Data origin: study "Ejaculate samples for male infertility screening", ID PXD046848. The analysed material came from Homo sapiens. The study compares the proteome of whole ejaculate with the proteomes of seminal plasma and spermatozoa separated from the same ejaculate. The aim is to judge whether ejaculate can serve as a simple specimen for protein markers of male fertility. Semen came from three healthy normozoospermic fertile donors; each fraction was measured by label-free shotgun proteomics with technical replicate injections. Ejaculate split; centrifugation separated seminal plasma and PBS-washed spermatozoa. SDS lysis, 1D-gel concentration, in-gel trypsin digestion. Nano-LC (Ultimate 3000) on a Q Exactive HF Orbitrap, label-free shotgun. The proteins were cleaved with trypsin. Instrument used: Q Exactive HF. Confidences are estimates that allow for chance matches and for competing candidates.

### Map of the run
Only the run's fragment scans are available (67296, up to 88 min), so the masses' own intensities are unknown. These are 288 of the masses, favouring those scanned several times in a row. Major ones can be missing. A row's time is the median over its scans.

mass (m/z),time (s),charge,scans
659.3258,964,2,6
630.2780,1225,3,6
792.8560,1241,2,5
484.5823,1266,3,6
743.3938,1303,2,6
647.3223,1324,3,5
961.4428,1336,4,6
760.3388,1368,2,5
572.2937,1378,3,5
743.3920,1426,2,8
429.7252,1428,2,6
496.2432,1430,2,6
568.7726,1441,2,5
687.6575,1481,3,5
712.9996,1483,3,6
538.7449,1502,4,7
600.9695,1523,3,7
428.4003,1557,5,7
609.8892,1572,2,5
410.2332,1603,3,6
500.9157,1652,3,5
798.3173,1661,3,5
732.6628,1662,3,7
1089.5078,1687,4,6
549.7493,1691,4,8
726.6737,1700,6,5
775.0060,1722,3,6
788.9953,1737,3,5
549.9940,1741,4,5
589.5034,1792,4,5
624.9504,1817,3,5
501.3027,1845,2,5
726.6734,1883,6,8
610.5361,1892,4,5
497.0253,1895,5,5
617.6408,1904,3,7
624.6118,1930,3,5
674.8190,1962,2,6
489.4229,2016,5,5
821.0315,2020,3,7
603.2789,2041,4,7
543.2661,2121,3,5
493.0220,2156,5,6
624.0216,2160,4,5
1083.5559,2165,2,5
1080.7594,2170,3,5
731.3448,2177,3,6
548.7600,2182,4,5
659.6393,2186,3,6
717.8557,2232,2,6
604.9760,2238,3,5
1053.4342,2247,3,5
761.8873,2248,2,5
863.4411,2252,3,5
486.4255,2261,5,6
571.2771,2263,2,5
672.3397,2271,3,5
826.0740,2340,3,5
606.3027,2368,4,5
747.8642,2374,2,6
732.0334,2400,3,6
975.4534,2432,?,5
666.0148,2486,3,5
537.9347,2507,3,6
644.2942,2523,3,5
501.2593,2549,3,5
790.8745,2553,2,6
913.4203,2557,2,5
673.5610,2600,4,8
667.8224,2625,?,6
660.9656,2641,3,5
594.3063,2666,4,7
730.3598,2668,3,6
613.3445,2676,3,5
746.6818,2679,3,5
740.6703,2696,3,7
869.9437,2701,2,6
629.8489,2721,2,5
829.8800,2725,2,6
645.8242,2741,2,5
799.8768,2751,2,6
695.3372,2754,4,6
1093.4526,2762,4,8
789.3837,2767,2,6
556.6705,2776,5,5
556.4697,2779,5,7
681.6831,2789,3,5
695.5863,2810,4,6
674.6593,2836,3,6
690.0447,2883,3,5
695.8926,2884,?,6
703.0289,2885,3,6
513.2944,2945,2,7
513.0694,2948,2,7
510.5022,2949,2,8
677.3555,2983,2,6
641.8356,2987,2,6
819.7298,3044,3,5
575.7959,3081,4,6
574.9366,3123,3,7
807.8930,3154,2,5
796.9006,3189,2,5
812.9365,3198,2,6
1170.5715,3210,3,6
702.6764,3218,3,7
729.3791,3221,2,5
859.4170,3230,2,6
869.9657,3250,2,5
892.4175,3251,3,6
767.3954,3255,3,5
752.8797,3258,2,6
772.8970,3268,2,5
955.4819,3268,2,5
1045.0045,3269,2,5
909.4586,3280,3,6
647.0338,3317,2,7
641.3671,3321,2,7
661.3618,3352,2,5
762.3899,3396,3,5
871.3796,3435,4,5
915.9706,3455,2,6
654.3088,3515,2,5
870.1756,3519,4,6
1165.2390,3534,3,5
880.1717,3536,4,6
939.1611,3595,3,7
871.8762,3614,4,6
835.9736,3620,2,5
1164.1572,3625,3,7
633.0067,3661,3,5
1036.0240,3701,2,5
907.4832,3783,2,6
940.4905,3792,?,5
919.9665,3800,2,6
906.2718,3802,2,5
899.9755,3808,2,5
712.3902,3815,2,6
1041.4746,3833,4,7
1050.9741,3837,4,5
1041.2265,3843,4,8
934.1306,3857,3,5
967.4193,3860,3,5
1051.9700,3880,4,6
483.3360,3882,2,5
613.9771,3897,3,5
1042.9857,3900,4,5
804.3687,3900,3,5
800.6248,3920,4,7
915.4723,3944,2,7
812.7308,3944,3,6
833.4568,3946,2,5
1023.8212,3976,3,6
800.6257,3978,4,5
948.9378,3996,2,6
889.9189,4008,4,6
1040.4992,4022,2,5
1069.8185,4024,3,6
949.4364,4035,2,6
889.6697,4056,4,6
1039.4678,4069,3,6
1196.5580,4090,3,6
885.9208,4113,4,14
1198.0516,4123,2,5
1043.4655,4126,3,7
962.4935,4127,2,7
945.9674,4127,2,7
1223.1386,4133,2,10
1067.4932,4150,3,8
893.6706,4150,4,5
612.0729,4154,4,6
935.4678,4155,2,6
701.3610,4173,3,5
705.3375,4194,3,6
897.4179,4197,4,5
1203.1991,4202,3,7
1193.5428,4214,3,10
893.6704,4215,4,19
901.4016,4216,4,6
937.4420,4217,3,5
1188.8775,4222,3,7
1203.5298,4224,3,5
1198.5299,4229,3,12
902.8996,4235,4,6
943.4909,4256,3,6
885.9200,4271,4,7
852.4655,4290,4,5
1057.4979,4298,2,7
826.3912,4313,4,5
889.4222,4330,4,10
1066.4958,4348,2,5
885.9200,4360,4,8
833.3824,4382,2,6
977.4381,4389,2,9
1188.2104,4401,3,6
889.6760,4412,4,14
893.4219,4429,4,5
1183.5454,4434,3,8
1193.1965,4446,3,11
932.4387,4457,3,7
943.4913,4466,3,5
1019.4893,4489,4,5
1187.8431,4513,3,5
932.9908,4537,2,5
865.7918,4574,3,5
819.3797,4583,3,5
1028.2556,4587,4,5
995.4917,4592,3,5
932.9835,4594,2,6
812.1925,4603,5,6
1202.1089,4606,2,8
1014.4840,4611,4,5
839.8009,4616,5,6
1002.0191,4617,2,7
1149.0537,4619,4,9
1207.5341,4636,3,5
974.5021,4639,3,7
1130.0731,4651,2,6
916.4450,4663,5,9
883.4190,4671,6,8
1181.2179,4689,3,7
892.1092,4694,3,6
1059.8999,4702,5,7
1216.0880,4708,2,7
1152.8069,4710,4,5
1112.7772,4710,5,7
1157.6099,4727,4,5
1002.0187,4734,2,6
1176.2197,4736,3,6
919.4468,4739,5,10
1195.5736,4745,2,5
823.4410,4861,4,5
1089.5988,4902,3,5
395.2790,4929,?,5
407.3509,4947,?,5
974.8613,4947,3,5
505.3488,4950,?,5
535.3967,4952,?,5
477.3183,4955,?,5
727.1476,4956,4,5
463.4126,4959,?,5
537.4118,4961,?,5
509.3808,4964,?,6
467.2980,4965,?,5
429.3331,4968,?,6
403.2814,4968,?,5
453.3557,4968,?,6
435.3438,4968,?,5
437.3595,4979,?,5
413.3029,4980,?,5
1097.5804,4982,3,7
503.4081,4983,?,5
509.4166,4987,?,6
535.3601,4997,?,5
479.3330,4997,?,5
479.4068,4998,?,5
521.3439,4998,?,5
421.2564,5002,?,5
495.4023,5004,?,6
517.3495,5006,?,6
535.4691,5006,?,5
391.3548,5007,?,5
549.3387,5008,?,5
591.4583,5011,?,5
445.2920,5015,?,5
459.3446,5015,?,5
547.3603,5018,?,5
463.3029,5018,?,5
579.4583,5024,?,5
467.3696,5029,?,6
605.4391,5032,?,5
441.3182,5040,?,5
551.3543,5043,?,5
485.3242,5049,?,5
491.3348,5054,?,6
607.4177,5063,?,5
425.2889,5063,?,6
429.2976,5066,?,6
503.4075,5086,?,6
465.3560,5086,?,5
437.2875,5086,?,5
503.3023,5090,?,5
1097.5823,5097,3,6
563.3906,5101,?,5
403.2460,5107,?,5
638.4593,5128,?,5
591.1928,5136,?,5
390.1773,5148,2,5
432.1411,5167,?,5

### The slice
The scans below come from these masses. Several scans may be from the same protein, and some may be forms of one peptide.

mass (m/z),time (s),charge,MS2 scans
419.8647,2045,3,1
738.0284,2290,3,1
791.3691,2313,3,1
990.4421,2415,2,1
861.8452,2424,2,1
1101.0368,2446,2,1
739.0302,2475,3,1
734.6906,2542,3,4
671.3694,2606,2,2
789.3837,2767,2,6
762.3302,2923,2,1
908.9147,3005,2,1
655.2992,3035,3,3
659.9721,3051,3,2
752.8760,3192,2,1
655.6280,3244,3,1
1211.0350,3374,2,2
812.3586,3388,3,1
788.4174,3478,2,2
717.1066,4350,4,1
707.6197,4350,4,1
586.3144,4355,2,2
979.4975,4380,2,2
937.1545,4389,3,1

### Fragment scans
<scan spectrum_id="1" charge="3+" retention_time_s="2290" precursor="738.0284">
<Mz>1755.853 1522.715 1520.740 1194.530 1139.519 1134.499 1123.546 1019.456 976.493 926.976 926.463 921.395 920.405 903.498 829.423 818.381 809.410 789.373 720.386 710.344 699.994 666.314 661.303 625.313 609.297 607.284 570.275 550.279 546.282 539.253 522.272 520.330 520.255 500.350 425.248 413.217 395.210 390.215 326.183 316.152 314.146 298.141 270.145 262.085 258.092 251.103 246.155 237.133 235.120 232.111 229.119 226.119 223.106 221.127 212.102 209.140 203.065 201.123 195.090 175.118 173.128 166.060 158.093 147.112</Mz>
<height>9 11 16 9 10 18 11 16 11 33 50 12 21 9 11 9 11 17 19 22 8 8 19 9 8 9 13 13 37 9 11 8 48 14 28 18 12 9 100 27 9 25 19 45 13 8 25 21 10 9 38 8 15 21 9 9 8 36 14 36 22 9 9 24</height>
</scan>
ID: TC[+57.0215]VPPHPQTAFC[+57.0215]NSDLVIR
ID confidence: almost certain
Next best: none
Protein: Metalloproteinase inhibitor 1 (TIMP1, P01033)
Ions assigned: y1 (175.12) | y4 (500.35) | y8 (976.49) | y9 (1123.55) | y13 (1520.74) | y14^2+ (829.42) | y16^2+ (926.46) | b2 (262.09) | b7 (789.37) | y1-NH3 (158.09)

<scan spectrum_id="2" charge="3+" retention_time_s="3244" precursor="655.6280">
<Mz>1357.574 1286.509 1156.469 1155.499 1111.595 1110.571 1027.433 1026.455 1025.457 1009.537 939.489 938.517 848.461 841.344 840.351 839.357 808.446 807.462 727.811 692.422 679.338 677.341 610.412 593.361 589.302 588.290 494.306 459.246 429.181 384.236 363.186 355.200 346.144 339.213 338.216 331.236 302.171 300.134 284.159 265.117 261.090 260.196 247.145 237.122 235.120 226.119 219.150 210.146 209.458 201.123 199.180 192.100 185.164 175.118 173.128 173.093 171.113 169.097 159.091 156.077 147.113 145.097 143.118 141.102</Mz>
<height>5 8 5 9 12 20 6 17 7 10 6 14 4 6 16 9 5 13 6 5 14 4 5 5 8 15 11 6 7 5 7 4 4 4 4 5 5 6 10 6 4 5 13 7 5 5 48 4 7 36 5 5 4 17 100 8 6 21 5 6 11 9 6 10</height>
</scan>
ID: no reliable match

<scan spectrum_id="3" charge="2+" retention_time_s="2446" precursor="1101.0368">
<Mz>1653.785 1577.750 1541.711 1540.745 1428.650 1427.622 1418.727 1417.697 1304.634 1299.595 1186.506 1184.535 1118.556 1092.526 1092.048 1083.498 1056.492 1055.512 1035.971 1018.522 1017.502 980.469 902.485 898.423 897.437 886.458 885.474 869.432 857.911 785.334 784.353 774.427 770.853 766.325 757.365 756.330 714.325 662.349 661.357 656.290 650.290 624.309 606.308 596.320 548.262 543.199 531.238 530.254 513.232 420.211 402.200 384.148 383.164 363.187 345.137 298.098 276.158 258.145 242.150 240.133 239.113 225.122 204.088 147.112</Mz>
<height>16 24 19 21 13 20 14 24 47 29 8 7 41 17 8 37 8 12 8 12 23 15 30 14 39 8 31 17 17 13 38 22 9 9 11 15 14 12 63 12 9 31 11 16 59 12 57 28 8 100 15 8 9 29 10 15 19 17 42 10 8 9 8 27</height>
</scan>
ID: LQSGTHC[+57.0215]LWTDQLLQGSEK
ID confidence: almost certain
Next best: none
Protein: Metalloproteinase inhibitor 1 (TIMP1, P01033)
Ions assigned: y1 (147.11) | y2 (276.16) | y3 (363.19) | y4 (420.21) | y5 (548.26) | y6 (661.36) | y7 (774.43) | y8 (902.49) | y9 (1017.50) | y10 (1118.56) | y11 (1304.63) | y13 (1577.75) | y14^2+ (857.91) | y17^2+ (980.47) | b2 (242.15) | b6 (624.31) | b7 (784.35) | b8 (897.44) | b9 (1083.50) | b10 (1184.54) | b11 (1299.60) | b11^2+ (650.29) | b12 (1427.62) | b12^2+ (714.33) | b13 (1540.75) | b13^2+ (770.85) | b14 (1653.79) | y2-H2O (258.15) | y4-H2O (402.20) | y5-H2O (530.25) | y5-NH3 (531.24) | y8-NH3 (885.47) | y18-NH3^2+ (1035.97) | b2-NH3 (225.12) | b6-H2O (606.31) | b7-H2O (766.33) | a8 (869.43) | a9 (1055.51) | parent-H2O^2+ (1092.05) | parent-NH3^2+ (1092.53) | int TH (239.11) | int HC[+57.0215] (298.10) | int TDQ (345.14) | int SGTH (383.16)

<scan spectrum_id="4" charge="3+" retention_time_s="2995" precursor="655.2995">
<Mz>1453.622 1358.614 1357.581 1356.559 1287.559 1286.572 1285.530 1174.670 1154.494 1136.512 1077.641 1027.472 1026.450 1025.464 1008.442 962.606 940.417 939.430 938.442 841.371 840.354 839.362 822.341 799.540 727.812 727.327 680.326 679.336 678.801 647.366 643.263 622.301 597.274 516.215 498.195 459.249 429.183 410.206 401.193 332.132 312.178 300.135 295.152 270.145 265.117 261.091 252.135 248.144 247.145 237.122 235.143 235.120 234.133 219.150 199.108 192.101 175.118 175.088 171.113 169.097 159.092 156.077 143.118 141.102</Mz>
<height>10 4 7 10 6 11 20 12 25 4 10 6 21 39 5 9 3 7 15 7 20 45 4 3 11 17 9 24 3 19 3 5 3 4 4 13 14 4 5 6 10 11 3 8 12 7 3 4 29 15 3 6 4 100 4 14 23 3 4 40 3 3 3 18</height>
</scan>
ID: FVYTPAMESVC[+57.0215]GYFHR
ID confidence: almost certain
Next best: none
Protein: Metalloproteinase inhibitor 1 (TIMP1, P01033)
Ions assigned: y1 (175.12) | y2 (312.18) | y3 (459.25) | y4 (622.30) | y6 (839.36) | y7 (938.44) | y8 (1025.46) | y9 (1154.49) | y10 (1285.53) | y11 (1356.56) | y11^2+ (678.80) | y12 (1453.62) | y12^2+ (727.33) | b2 (247.15) | b3 (410.21) | b6 (679.34) | b8 (939.43) | b9 (1026.45) | y2-NH3 (295.15) | y6-NH3 (822.34) | y9-H2O (1136.51) | b9-H2O (1008.44) | a2 (219.15) | int PA-CO (141.10) | int PA (169.10) | int TP-CO (171.11) | int TP (199.11) | int YT-CO (237.12) | int TPA-H2O (252.14) | int ME (261.09) | int YT (265.12) | int TPA (270.15) | int PAM (300.14) | int PAME (429.18) | int PAMES (516.22)

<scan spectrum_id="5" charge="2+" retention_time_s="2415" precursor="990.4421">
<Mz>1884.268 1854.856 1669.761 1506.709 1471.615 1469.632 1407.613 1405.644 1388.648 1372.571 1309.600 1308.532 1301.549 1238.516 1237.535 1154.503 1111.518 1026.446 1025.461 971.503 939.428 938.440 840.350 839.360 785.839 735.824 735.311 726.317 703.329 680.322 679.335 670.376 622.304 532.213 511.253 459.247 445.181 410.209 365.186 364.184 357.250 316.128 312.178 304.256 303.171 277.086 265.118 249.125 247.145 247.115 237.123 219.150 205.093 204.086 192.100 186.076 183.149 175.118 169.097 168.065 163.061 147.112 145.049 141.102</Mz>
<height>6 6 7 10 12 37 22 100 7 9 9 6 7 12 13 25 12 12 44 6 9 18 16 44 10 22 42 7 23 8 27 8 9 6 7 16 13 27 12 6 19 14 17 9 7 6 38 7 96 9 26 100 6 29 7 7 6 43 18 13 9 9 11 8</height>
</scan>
Against scan 4, the neutral mass is about 15.99 Da heavier. Recurring here: that scan's y1, y2, y3, y4, y6, y7, y8 and y9. Shifted by that mass, divided by the ion's charge: that scan's y11 to 1372.57, y12 to 1469.63, y12^2+ to 735.31.
ID: FVYTPAM[+15.9949]ESVC[+57.0215]GYFHR
ID confidence: almost certain
Next best: none
Protein: Metalloproteinase inhibitor 1 (TIMP1, P01033)
Ions assigned: y1 (175.12) | y2 (312.18) | y3 (459.25) | y4 (622.30) | y6 (839.36) | y7 (938.44) | y8 (1025.46) | y9 (1154.50) | y11 (1372.57) | y12 (1469.63) | y12^2+ (735.31) | y13^2+ (785.84) | b2 (247.15) | b3 (410.21) | b4 (511.25) | b6 (679.34) | b11 (1301.55) | y10-CH4SO (1237.54) | y12-H2O^2+ (726.32) | a2 (219.15) | int PA-CO (141.10) | int PA (169.10) | int YT-CO (237.12) | int YT (265.12) | int M[+15.9949]E (277.09) | int VYT (364.18)

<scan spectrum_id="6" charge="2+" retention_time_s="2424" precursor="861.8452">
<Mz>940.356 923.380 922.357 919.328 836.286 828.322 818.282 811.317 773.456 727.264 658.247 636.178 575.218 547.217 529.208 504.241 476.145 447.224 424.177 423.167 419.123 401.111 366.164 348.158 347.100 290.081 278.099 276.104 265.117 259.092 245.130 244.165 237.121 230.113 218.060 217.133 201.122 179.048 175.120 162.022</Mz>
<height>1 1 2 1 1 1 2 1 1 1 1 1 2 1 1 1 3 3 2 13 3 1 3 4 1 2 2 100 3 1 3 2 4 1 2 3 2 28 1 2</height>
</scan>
ID: TYTVGC[+57.0215]EEC[+57.0215]TVFPC[+57.0215]
ID confidence: almost certain
Next best: none
Protein: Metalloproteinase inhibitor 1 (TIMP1, P01033)
Ions assigned: y1 (179.05) | y2 (276.10) | y3 (423.17) | b2 (265.12) | b3 (366.16) | b7 (811.32) | b8 (940.36) | b3-H2O (348.16) | b4-H2O (447.22) | b5-H2O (504.24) | b8-H2O (922.36) | a2 (237.12) | int TV (201.12) | int GC[+57.0215] (218.06) | int EE (259.09) | int C[+57.0215]E (290.08) | int GC[+57.0215]E (347.10) | int C[+57.0215]EE-H2O (401.11) | int C[+57.0215]EE (419.12) | int GC[+57.0215]EE (476.15)

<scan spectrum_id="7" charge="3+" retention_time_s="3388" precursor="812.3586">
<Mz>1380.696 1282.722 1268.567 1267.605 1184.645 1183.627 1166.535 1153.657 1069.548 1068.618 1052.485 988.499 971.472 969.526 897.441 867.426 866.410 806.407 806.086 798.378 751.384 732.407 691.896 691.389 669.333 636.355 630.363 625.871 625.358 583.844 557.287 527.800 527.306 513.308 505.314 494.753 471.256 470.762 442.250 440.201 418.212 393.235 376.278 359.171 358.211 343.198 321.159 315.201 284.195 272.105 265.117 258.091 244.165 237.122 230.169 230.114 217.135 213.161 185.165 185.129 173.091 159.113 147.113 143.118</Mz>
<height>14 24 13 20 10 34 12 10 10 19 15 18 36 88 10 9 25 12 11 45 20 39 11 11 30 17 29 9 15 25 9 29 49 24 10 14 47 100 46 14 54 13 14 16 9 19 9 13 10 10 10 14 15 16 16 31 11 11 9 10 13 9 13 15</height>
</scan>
ID: no confident match

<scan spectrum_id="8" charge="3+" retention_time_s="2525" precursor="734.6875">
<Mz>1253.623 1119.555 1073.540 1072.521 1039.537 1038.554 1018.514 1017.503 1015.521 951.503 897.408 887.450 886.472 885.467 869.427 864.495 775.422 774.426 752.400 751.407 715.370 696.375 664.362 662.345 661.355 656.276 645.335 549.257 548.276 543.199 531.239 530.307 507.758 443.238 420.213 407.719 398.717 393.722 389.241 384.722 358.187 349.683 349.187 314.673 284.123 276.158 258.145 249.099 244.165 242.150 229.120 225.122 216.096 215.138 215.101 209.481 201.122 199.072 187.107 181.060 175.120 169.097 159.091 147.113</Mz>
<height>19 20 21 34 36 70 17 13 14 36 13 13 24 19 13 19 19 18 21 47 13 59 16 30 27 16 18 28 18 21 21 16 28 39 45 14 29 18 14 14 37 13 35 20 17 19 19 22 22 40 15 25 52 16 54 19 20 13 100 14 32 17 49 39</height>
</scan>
Against scan 3, the neutral mass is about 0.98 Da heavier. The peaks in common include scan 3's b2, y1, y2 and y4. Shifted by that mass: that scan's y5 to 549.26, y6 to 662.35, y7 to 775.42, y10 to 1119.56.
ID: LQSGTHC[+57.0215]LWTDQLLQ[+0.9840]GSEK
ID confidence: more likely than not
Next best: LQSGTHC[+57.0215]LWTDQ[+0.9840]LLQGSEK [less likely]
Protein: Metalloproteinase inhibitor 1 (TIMP1, P01033)
Ions assigned, taking the likeliest candidate: y1 (147.11) | y2 (276.16) | y4 (420.21) | y5 (549.26) | y6 (662.35) | y7 (775.42) | y9 (1018.51) | y10 (1119.56) | b2 (242.15) | b8 (897.41) | y2-H2O (258.15) | y5-H2O (531.24) | y8-H2O (885.47) | y8-NH3 (886.47) | y8-H2O^2+ (443.24) | b2-NH3 (225.12) | W immonium (159.09)

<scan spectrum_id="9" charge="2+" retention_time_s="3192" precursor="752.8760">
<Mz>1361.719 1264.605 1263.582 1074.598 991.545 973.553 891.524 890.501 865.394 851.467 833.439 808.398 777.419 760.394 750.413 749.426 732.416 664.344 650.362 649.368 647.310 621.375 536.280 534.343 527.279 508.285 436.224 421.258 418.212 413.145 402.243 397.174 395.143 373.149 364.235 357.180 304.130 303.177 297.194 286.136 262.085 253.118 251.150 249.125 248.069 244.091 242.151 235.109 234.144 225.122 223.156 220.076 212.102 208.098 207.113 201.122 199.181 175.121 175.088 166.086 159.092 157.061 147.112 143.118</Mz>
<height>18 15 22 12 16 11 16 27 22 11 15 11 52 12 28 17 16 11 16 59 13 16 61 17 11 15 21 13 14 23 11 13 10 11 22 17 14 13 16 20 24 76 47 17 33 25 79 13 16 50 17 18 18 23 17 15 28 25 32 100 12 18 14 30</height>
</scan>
ID: LQDGLLHITTC[+57.0215]SF
ID confidence: almost certain
Next best: none
Protein: Metalloproteinase inhibitor 1 (TIMP1, P01033)
Ions assigned: y1 (166.09) | y2 (253.12) | y3 (413.15) | y7 (865.39) | y11 (1263.58) | b2 (242.15) | b3 (357.18) | b5 (527.28) | b7 (777.42) | b8 (890.50) | b9 (991.55) | y2-H2O (235.11) | y3-H2O (395.14) | b2-NH3 (225.12) | b4-NH3 (397.17) | b7-NH3 (760.39) | b9-H2O (973.55) | b10-H2O (1074.60) | a7 (749.43) | int DGL (286.14)

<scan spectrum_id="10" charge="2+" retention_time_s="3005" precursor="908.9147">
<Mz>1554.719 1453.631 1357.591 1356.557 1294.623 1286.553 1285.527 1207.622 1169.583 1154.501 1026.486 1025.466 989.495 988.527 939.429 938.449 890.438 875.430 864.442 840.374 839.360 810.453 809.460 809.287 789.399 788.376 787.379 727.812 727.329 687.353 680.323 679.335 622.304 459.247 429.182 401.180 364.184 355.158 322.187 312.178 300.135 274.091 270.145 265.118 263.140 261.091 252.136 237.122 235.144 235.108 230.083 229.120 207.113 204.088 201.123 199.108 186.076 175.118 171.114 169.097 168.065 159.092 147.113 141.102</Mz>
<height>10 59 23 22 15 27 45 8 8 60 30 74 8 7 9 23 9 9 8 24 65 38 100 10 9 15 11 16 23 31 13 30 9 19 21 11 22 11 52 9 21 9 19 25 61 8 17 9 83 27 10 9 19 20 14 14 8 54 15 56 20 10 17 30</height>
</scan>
Relative to scan 4, this peptide measures about 147.06 Da lighter. Shared peaks include that scan's y4, y6, y8, y9, y10, y11, y12 and y12^2+. Shifted by that mass: scan 4's b3 to 263.14 (b2 here).
ID: VYTPAMESVC[+57.0215]GYFHR
ID confidence: almost certain
Next best: none
Protein: Metalloproteinase inhibitor 1 (TIMP1, P01033)
Ions assigned: y1 (175.12) | y2 (312.18) | y3 (459.25) | y4 (622.30) | y5 (679.34) | y6 (839.36) | y8 (1025.47) | y9 (1154.50) | y10 (1285.53) | y11 (1356.56) | y12 (1453.63) | y12^2+ (727.33) | b2 (263.14) | b3 (364.18) | a2 (235.14) | int PA-CO (141.10) | int PA (169.10) | int TP-CO (171.11) | int TP (199.11) | int YT-CO (237.12) | int TPA-H2O (252.14) | int ME (261.09) | int YT (265.12) | int TPA (270.15) | int PAM (300.14) | int PAME (429.18)

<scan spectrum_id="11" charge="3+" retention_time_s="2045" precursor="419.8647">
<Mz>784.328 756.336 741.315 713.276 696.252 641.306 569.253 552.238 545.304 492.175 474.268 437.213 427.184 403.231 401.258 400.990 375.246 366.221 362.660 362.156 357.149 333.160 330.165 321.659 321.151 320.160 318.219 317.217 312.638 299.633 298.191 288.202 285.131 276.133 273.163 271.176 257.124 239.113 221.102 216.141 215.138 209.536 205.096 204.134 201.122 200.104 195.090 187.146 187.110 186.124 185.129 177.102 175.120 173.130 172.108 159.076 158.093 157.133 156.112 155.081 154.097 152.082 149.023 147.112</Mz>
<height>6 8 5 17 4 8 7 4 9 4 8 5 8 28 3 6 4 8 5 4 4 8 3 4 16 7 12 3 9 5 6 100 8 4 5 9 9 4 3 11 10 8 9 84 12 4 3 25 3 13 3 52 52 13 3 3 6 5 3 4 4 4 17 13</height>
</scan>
ID: GFQALGDAADIR + an aluminium ion in place of three protons (+23.958 Da) (site open)
ID confidence: highly likely
Next best: none
Protein: Metalloproteinase inhibitor 1 (TIMP1, P01033)
Ions assigned: y1 (175.12) | y2 (288.20) | y3 (403.23) | y4 (474.27) | y5 (545.30) | y7 (741.32) | b2 (205.10) | b3 (333.16) | b7 (713.28) | b8 (784.33) | y1-NH3 (158.09) | y2-NH3 (271.18) | y7-H2O^2+ (362.16) | b7-NH3 (696.25) | a2 (177.10) | int AL-CO (157.13) | int QA-CO (172.11) | int AL (185.13) | int QA (200.10) | int FQ (276.13)

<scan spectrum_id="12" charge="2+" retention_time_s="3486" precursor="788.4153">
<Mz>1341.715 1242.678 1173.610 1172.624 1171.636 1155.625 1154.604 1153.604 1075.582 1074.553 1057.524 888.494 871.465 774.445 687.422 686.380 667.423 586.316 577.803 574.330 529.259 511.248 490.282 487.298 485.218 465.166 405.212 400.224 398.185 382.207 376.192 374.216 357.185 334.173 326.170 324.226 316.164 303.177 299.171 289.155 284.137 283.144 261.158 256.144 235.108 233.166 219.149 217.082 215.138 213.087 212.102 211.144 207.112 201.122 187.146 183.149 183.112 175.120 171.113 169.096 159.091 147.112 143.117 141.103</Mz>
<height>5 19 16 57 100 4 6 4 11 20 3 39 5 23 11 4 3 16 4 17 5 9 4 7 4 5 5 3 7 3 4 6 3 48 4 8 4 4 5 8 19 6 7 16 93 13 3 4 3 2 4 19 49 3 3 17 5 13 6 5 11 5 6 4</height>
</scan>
ID: SFVAPWNSLSLAQR
ID confidence: almost certain
Next best: none
Protein: Metalloproteinase inhibitor 1 (TIMP1, P01033)
Ions assigned: y1 (175.12) | y2 (303.18) | y3 (374.22) | y4 (487.30) | y5 (574.33) | y6 (687.42) | y7 (774.45) | y8 (888.49) | y9 (1074.55) | y10 (1171.64) | y10^2+ (586.32) | y11 (1242.68) | y12 (1341.72) | b2 (235.11) | b3 (334.17) | b4 (405.21) | y3-NH3 (357.19) | y8-NH3 (871.47) | y9-NH3 (1057.52) | y10-H2O (1153.60) | y10-NH3 (1154.60) | y10-NH3^2+ (577.80) | b3-H2O (316.16) | a2 (207.11) | int AP-CO (141.10) | int VA-CO (143.12) | int AP (169.10) | int VA (171.11) | int SL-H2O (183.11) | int SL (201.12) | int PW-CO (256.14) | int PW (284.14) | int PWN (398.19) | int PWNS (485.22) | W immonium (159.09)

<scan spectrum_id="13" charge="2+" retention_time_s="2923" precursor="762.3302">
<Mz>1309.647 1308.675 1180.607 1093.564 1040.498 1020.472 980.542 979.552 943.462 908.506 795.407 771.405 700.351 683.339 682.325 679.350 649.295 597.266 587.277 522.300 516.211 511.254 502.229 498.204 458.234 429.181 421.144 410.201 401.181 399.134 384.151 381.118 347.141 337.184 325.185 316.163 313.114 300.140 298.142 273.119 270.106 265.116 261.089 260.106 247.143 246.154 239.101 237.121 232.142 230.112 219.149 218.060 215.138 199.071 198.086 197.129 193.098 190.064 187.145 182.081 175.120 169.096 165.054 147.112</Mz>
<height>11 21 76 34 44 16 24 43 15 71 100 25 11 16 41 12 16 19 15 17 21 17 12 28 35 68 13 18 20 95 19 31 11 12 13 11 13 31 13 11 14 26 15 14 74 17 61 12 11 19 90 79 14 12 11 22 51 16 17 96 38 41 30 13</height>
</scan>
Against scan 4, this peptide measures about 440.23 Da lighter. The peaks in common include that scan's b2, b3 and b6. Shifted by that mass: scan 4's y6 to 399.13 (y3 here), y7 to 498.20 (y4 here).
ID: FVYTPAMESVC[+57.0215]GY
ID confidence: almost certain
Next best: none
Protein: Metalloproteinase inhibitor 1 (TIMP1, P01033)
Ions assigned: y1 (182.08) | y2 (239.10) | y3 (399.13) | y4 (498.20) | b2 (247.14) | b3 (410.20) | b4 (511.25) | b6 (679.35) | a2 (219.15) | int PAM (300.14) | int SVC[+57.0215] (347.14) | int PAME (429.18) | int PAMES (516.21)

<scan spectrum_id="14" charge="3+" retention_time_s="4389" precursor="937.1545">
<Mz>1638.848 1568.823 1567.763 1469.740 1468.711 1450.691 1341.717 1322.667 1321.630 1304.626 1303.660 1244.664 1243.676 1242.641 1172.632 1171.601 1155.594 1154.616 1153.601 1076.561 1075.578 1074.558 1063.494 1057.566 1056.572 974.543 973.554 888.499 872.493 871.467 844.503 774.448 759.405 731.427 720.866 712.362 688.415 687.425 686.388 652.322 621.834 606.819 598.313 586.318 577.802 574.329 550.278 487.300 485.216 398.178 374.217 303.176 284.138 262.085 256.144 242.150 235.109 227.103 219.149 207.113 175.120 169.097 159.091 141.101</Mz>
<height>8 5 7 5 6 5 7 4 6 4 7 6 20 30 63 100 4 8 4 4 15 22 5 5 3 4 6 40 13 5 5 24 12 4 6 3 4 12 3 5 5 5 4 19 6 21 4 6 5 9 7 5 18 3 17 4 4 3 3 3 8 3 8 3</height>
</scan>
Compared with scan 12, the neutral mass is about 1233.63 Da heavier. Recurring here: that scan's y4, y5, y6, y7, y8, y9, y10^2+ and y12. Shifted by that mass: that scan's b2 to 1468.71 (b13 here), b4 to 1638.85 (b15 here).
ID: LQD[-18.0106]GLLHITTC[+57.0215]SFVAPWNSLSLAQR
ID confidence: more likely than not
Next best: none
Protein: Metalloproteinase inhibitor 1 (TIMP1, P01033), if the peptide is right
Ions assigned: y1 (175.12) | y2 (303.18) | y3 (374.22) | y4 (487.30) | y5 (574.33) | y6 (687.43) | y7 (774.45) | y8 (888.50) | y9 (1074.56) | y10 (1171.60) | y10^2+ (586.32) | y11 (1242.64) | y11^2+ (621.83) | y12 (1341.72) | b2 (242.15) | b7 (759.41) | b8 (872.49) | b9 (973.55) | b12 (1321.63) | b13 (1468.71) | b14 (1567.76) | b15 (1638.85) | y8-NH3 (871.47) | y10-H2O (1153.60) | y10-NH3 (1154.62) | y10-NH3^2+ (577.80) | b10-H2O (1056.57) | b10-NH3 (1057.57) | b12-H2O (1303.66) | b12-NH3 (1304.63) | b12-H2O^2+ (652.32) | b13-H2O (1450.69) | a8 (844.50) | int AP-CO (141.10) | int AP (169.10) | int SF-CO (207.11) | int SF (235.11) | int PW-CO (256.14) | int TC[+57.0215] (262.09) | int PW (284.14) | int PWNS (485.22) | W immonium (159.09)

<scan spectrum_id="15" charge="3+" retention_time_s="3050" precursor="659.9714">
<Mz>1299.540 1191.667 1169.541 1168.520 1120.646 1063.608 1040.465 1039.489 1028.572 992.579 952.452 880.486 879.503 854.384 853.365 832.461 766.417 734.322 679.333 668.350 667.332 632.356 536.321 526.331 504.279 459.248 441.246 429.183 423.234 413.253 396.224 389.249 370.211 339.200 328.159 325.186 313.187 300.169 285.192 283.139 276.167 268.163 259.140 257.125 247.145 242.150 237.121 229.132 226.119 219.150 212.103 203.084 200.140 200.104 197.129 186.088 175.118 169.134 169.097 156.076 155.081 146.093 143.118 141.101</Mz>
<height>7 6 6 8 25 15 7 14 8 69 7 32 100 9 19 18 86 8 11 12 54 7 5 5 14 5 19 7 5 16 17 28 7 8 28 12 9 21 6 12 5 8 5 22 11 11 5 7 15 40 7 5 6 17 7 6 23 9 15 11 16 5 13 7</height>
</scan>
Relative to scan 4, this peptide measures about 14.02 Da heavier. The peaks in common include that scan's b2, b6, y1 and y3. Shifted by that mass: that scan's y6 to 853.37, y7 to 952.45, y8 to 1039.49, y9 to 1168.52, y10 to 1299.54.
ID: FVYTPAMESVC[+71.0371]GYFHR
ID confidence: more likely than not
Next best: none
Protein: Metalloproteinase inhibitor 1 (TIMP1, P01033), if the peptide is right
Ions assigned: y1 (175.12) | y3 (459.25) | y6 (853.37) | y7 (952.45) | y8 (1039.49) | y9 (1168.52) | y10 (1299.54) | y12^2+ (734.32) | b2 (247.15) | b6 (679.33) | b2-H2O (229.13) | a2 (219.15)

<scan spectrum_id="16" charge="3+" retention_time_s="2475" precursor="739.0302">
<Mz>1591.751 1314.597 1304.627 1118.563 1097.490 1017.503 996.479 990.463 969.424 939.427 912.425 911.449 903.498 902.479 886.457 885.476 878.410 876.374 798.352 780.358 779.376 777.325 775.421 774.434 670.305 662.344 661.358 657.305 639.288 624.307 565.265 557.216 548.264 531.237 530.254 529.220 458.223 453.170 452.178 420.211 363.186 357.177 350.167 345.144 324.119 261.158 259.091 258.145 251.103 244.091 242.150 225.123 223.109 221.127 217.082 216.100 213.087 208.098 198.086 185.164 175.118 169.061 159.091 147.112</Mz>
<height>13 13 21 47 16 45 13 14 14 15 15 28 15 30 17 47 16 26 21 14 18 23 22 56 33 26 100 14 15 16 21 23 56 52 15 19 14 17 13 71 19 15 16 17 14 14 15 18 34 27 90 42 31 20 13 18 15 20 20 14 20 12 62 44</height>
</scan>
Compared with scan 3, this peptide measures about 14.01 Da heavier. Shared peaks include scan 3's y4, y5, y6, y7, y8, y9, y10 and y11. Shifted by that mass, divided by the ion's charge: that scan's b7 to 798.35, b8 to 911.45, b11^2+ to 657.31, y13 to 1591.75.
ID: LQSGTHC[+71.0371]LWTDQLLQGSEK
ID confidence: highly likely
Next best: none
Protein: Metalloproteinase inhibitor 1 (TIMP1, P01033)
Ions assigned: y1 (147.11) | y3 (363.19) | y4 (420.21) | y5 (548.26) | y6 (661.36) | y7 (774.43) | y8 (902.48) | y9 (1017.50) | y10 (1118.56) | y11 (1304.63) | y13 (1591.75) | b2 (242.15) | b6 (624.31) | b7 (798.35) | b8 (911.45) | b11^2+ (657.31) | y2-H2O (258.15) | y5-H2O (530.25) | y5-NH3 (531.24) | y8-NH3 (885.48) | b2-NH3 (225.12) | b7-H2O (780.36) | int TD (217.08) | int DQ (244.09) | int DQL (357.18) | int TDQL (458.22) | W immonium (159.09)

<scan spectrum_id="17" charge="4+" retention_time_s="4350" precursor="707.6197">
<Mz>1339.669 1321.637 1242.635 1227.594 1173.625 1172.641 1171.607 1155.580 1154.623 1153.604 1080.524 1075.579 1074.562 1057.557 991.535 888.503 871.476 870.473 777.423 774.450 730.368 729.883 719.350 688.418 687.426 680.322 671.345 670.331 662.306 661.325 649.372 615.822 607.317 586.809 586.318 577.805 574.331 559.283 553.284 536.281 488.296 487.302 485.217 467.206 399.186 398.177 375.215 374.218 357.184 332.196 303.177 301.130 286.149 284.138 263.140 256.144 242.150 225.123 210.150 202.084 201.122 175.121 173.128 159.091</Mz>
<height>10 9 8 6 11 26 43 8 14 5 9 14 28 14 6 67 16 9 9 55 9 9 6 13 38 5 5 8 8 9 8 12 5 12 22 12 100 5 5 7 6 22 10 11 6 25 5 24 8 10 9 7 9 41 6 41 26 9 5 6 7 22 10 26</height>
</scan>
Relative to scan 12, the neutral mass is about 1251.63 Da heavier. Recurring here: that scan's y3, y4, y5, y6, y7, y8, y9 and y10^2+.
ID: LQDGLLHITTC[+57.0215]SFVAPWNSLSLAQR
ID confidence: almost certain
Next best: none
Protein: Metalloproteinase inhibitor 1 (TIMP1, P01033)
Ions assigned: y1 (175.12) | y2 (303.18) | y3 (374.22) | y4 (487.30) | y5 (574.33) | y6 (687.43) | y7 (774.45) | y8 (888.50) | y9 (1074.56) | y10 (1171.61) | y10^2+ (586.32) | y11 (1242.64) | b2 (242.15) | b7 (777.42) | b12 (1339.67) | b12^2+ (670.33) | y2-NH3 (286.15) | y3-NH3 (357.18) | y8-H2O (870.47) | y8-NH3 (871.48) | y9-NH3 (1057.56) | y10-H2O (1153.60) | y10-NH3^2+ (577.81) | b2-NH3 (225.12) | b10-NH3 (1075.58) | b12-H2O (1321.64) | b12-H2O^2+ (661.33) | int SL-CO (173.13) | int SL (201.12) | int NS (202.08) | int PW-CO (256.14) | int PW (284.14) | int WN (301.13) | int PWNS (485.22) | W immonium (159.09)

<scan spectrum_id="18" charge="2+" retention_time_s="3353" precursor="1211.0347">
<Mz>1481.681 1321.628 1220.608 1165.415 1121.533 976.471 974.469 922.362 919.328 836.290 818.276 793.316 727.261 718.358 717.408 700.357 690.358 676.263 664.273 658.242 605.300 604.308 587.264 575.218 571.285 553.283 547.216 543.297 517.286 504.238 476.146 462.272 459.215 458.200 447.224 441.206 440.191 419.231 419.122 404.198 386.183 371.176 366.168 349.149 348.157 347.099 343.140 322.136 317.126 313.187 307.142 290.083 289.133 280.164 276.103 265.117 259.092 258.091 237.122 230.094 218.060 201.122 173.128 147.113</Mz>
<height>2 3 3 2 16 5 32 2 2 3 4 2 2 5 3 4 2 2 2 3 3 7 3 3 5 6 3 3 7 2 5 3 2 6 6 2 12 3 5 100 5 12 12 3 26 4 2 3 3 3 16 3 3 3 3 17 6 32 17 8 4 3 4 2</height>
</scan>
Relative to scan 6, the neutral mass is about 698.38 Da heavier. Recurring here: that scan's b2 and b3. Moved by the same mass: scan 6's y2 to 974.47 (y8 here), y3 to 1121.53 (y9 here).
ID: TYTVGC[+57.0215]EEC[+57.0215]TVFPC[+57.0215]LSIPC[+57.0215]K
ID confidence: almost certain
Next best: none
Protein: Metalloproteinase inhibitor 1 (TIMP1, P01033)
Ions assigned: y1 (147.11) | y2 (307.14) | y3 (404.20) | y4 (517.29) | y5 (604.31) | y6 (717.41) | y8 (974.47) | y9 (1121.53) | y10 (1220.61) | y12 (1481.68) | b2 (265.12) | b3 (366.17) | y2-H2O (289.13) | y3-H2O (386.18) | y6-NH3 (700.36) | b3-H2O (348.16) | b4-H2O (447.22) | b5-H2O (504.24) | b6-H2O (664.27) | b7-H2O (793.32) | b8-H2O (922.36) | a2 (237.12) | int TV-CO (173.13) | int TV (201.12) | int GC[+57.0215] (218.06) | int PC[+57.0215]-CO (230.09) | int PC[+57.0215] (258.09) | int EE (259.09) | int VGC[+57.0215] (317.13) | int GC[+57.0215]E (347.10) | int C[+57.0215]EE (419.12) | int PC[+57.0215]LSI (571.29)

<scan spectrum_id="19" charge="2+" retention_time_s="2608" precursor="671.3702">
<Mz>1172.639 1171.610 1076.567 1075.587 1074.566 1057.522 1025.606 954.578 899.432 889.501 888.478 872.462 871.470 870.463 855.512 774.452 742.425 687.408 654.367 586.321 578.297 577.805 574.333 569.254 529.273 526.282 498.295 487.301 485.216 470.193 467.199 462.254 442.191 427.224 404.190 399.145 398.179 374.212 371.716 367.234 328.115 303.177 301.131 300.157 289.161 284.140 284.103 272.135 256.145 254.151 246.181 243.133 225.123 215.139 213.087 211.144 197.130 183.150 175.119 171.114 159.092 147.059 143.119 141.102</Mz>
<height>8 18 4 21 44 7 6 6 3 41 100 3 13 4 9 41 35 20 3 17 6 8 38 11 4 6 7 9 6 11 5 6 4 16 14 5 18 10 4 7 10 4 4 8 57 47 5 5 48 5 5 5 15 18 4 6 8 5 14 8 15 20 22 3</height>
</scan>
Relative to scan 12, the neutral mass is about 234.09 Da lighter. The peaks in common include that scan's y4, y5, y6, y7, y8, y9, y10 and y10^2+.
ID: VAPWNSLSLAQR
ID confidence: almost certain
Next best: none
Protein: Metalloproteinase inhibitor 1 (TIMP1, P01033)
Ions assigned: y1 (175.12) | y2 (303.18) | y3 (374.21) | y4 (487.30) | y5 (574.33) | y6 (687.41) | y7 (774.45) | y8 (888.48) | y9 (1074.57) | y10 (1171.61) | y10^2+ (586.32) | b2 (171.11) | y8-H2O (870.46) | y8-NH3 (871.47) | y9-NH3 (1057.52) | y9-NH3^2+ (529.27) | y10-NH3^2+ (577.81) | a2 (143.12) | int PW-CO (256.15) | int PW (284.14) | int WN (301.13) | int PWN (398.18) | int PWNS (485.22) | W immonium (159.09)

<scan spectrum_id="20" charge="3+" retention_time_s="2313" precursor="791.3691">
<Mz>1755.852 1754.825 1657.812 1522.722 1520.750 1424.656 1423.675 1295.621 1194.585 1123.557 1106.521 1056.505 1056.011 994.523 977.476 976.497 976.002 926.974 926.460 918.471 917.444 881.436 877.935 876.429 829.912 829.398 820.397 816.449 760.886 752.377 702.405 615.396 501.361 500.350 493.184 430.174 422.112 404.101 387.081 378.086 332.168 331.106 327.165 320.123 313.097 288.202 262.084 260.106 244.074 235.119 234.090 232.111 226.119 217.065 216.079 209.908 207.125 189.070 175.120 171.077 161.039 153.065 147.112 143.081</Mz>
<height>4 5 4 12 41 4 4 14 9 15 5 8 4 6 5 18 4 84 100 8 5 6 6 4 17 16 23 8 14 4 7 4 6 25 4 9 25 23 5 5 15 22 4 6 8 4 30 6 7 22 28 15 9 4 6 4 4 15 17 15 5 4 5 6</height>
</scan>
Relative to scan 1, this peptide measures about 160.02 Da heavier. The peaks in common include that scan's y1, y4, y8, y9, y13 and y16^2+. Shifted by that mass: that scan's b2 to 422.11 (b3 here).
ID: C[+57.0215]TC[+57.0215]VPPHPQTAFC[+57.0215]NSDLVIR
ID confidence: almost certain
Next best: none
Protein: Metalloproteinase inhibitor 1 (TIMP1, P01033)
Ions assigned: y1 (175.12) | y2 (288.20) | y4 (500.35) | y6 (702.41) | y7 (816.45) | y8 (976.50) | y9 (1123.56) | y10 (1194.59) | y11 (1295.62) | y12 (1423.68) | y13 (1520.75) | y13^2+ (760.89) | y14 (1657.81) | y14^2+ (829.40) | y15^2+ (877.94) | y16^2+ (926.46) | y17^2+ (976.00) | y18^2+ (1056.01) | y19^2+ (1106.52) | b2 (262.08) | b3 (422.11) | y13-NH3^2+ (752.38) | y14-H2O^2+ (820.40) | y16-H2O^2+ (917.44) | b2-H2O (244.07) | b3-H2O (404.10) | a2 (234.09) | int PH-CO (207.13) | int PQ (226.12) | int C[+57.0215]V-CO (232.11) | int PH (235.12) | int C[+57.0215]V (260.11) | int PQT (327.17) | int PPH (332.17) | int AFC[+57.0215]N (493.18) | y18^2+ M+1 (1056.51)

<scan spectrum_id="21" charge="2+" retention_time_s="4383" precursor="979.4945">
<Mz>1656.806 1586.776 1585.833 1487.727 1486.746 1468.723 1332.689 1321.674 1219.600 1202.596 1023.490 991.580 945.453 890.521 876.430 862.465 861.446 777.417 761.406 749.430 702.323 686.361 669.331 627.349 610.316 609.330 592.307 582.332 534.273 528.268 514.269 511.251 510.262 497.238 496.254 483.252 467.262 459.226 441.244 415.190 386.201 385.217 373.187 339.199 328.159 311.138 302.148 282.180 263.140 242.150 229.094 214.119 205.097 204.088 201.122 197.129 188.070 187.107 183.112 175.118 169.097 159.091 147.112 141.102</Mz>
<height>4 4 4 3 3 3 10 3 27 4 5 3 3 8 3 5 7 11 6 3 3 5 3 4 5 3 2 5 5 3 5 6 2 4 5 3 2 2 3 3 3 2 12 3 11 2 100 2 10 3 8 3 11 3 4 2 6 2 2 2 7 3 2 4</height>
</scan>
ID: LQDGLLHITTC[+57.0215]SFVAPW
ID confidence: more likely than not
Next best: none
Protein: Metalloproteinase inhibitor 1 (TIMP1, P01033), if the peptide is right
Ions assigned: y1 (205.10) | y2 (302.15) | y3 (373.19) | b2 (242.15) | b7 (777.42) | b8 (890.52) | b13 (1486.75) | b14 (1585.83) | b5-NH3 (510.26) | b12-H2O (1321.67) | b13-H2O (1468.72) | a7 (749.43) | int AP-CO (141.10) | int AP (169.10) | W immonium (159.09)

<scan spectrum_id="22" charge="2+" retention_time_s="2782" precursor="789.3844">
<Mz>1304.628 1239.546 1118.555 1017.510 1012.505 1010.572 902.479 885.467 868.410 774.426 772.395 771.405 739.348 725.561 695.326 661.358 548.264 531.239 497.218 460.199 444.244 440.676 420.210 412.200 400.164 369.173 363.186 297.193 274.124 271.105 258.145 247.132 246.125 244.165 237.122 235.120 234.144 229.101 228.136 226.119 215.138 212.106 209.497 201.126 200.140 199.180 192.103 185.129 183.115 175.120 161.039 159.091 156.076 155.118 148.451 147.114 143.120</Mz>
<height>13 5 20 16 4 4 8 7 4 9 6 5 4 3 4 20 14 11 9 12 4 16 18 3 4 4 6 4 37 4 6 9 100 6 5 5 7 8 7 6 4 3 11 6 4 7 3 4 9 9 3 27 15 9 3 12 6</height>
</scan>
Relative to scan 3, the neutral mass is about 623.30 Da lighter. The peaks in common include that scan's y4, y5, y6, y7, y8, y9, y10 and y11. Moved by the same mass: scan 3's b9 to 460.20 (b3 here).
ID: C[+57.0215]LWTDQLLQGSEK
ID confidence: almost certain
Next best: none
Protein: Metalloproteinase inhibitor 1 (TIMP1, P01033)
Ions assigned: y1 (147.11) | y3 (363.19) | y4 (420.21) | y5 (548.26) | y6 (661.36) | y7 (774.43) | y8 (902.48) | y9 (1017.51) | y10 (1118.56) | y11 (1304.63) | b2 (274.12) | b3 (460.20) | y2-H2O (258.15) | y5-NH3 (531.24) | y8-NH3 (885.47) | b8-H2O (1012.51) | a2 (246.13) | W immonium (159.09)

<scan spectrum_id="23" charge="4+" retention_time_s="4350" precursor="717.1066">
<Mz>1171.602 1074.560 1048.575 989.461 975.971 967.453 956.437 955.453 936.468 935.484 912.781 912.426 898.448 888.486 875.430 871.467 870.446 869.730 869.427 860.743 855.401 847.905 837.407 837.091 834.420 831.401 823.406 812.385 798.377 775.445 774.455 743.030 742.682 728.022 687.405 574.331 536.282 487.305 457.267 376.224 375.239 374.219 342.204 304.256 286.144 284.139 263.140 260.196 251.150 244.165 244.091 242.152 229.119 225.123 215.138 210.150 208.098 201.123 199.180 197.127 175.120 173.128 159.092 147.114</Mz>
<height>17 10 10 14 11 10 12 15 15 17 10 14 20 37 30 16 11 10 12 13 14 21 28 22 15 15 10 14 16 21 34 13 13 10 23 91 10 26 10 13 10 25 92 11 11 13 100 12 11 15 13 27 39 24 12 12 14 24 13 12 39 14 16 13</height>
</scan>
ID: none found

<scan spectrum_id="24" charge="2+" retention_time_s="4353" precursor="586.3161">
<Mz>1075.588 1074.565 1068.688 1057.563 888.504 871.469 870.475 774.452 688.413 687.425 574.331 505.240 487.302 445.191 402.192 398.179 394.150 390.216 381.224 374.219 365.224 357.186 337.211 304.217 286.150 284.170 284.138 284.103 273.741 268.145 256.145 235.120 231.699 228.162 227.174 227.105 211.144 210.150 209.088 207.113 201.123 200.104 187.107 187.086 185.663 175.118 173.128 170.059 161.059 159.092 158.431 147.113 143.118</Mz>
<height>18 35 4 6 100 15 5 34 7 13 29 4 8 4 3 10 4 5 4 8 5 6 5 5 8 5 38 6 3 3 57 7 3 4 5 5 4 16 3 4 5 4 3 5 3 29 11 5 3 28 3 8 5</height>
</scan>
Relative to scan 19, the neutral mass is about 170.11 Da lighter. The peaks in common include that scan's y1, y3, y4, y5, y7 and y9.
ID: PWNSLSLAQR
ID confidence: almost certain
Next best: none
Protein: Metalloproteinase inhibitor 1 (TIMP1, P01033)
Ions assigned: y1 (175.12) | y3 (374.22) | y4 (487.30) | y5 (574.33) | y6 (687.43) | y7 (774.45) | y8 (888.50) | y9 (1074.57) | b2 (284.14) | b3 (398.18) | y2-NH3 (286.15) | y3-NH3 (357.19) | y8-H2O (870.48) | y8-NH3 (871.47) | y9-NH3 (1057.56) | a2 (256.15) | int SL-CO (173.13) | int AQ (200.10) | int SL (201.12) | W immonium (159.09)

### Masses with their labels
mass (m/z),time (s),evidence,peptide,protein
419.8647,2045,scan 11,GFQALGDAADIR with an aluminium ion in place of three protons (+23.958 Da) (unlocalised),TIMP1
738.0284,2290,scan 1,TC[+57.0215]VPPHPQTAFC[+57.0215]NSDLVIR,TIMP1
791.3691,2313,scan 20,C[+57.0215]TC[+57.0215]VPPHPQTAFC[+57.0215]NSDLVIR,TIMP1
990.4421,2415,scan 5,FVYTPAM[+15.9949]ESVC[+57.0215]GYFHR,TIMP1
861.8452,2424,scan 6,TYTVGC[+57.0215]EEC[+57.0215]TVFPC[+57.0215],TIMP1
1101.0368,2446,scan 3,LQSGTHC[+57.0215]LWTDQLLQGSEK,TIMP1
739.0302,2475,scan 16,LQSGTHC[+71.0371]LWTDQLLQGSEK,TIMP1
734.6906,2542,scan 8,LQSGTHC[+57.0215]LWTDQLLQ[+0.9840]GSEK (site uncertain),TIMP1
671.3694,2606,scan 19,VAPWNSLSLAQR,TIMP1
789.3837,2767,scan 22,C[+57.0215]LWTDQLLQGSEK,TIMP1
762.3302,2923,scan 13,FVYTPAMESVC[+57.0215]GY,TIMP1
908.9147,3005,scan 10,VYTPAMESVC[+57.0215]GYFHR,TIMP1
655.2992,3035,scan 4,FVYTPAMESVC[+57.0215]GYFHR,TIMP1
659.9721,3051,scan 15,FVYTPAMESVC[+71.0371]GYFHR (uncertain),"TIMP1, if the peptide is right"
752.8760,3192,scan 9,LQDGLLHITTC[+57.0215]SF,TIMP1
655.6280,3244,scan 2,unlabelled,-
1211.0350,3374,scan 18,TYTVGC[+57.0215]EEC[+57.0215]TVFPC[+57.0215]LSIPC[+57.0215]K,TIMP1
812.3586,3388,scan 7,unlabelled,-
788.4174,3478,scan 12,SFVAPWNSLSLAQR,TIMP1
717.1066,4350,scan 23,unlabelled,-
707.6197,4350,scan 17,LQDGLLHITTC[+57.0215]SFVAPWNSLSLAQR,TIMP1
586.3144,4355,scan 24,PWNSLSLAQR,TIMP1
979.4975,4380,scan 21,LQDGLLHITTC[+57.0215]SFVAPW (uncertain),"TIMP1, if the peptide is right"
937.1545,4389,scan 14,LQD[-18.0106]GLLHITTC[+57.0215]SFVAPWNSLSLAQR (uncertain),"TIMP1, if the peptide is right"

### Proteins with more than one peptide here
- Scans 1, 3, 4, 5, 6, 8, 9, 10, 11, 12, 13, 16, 17, 18, 19, 20, 22 and 24: 15 peptides of Metalloproteinase inhibitor 1 (TIMP1, P01033). These scans cover residues 24-43, 71-98, 112-136 and 142-180 of its 207 residues. Scans 14, 15 and 21 may belong here too.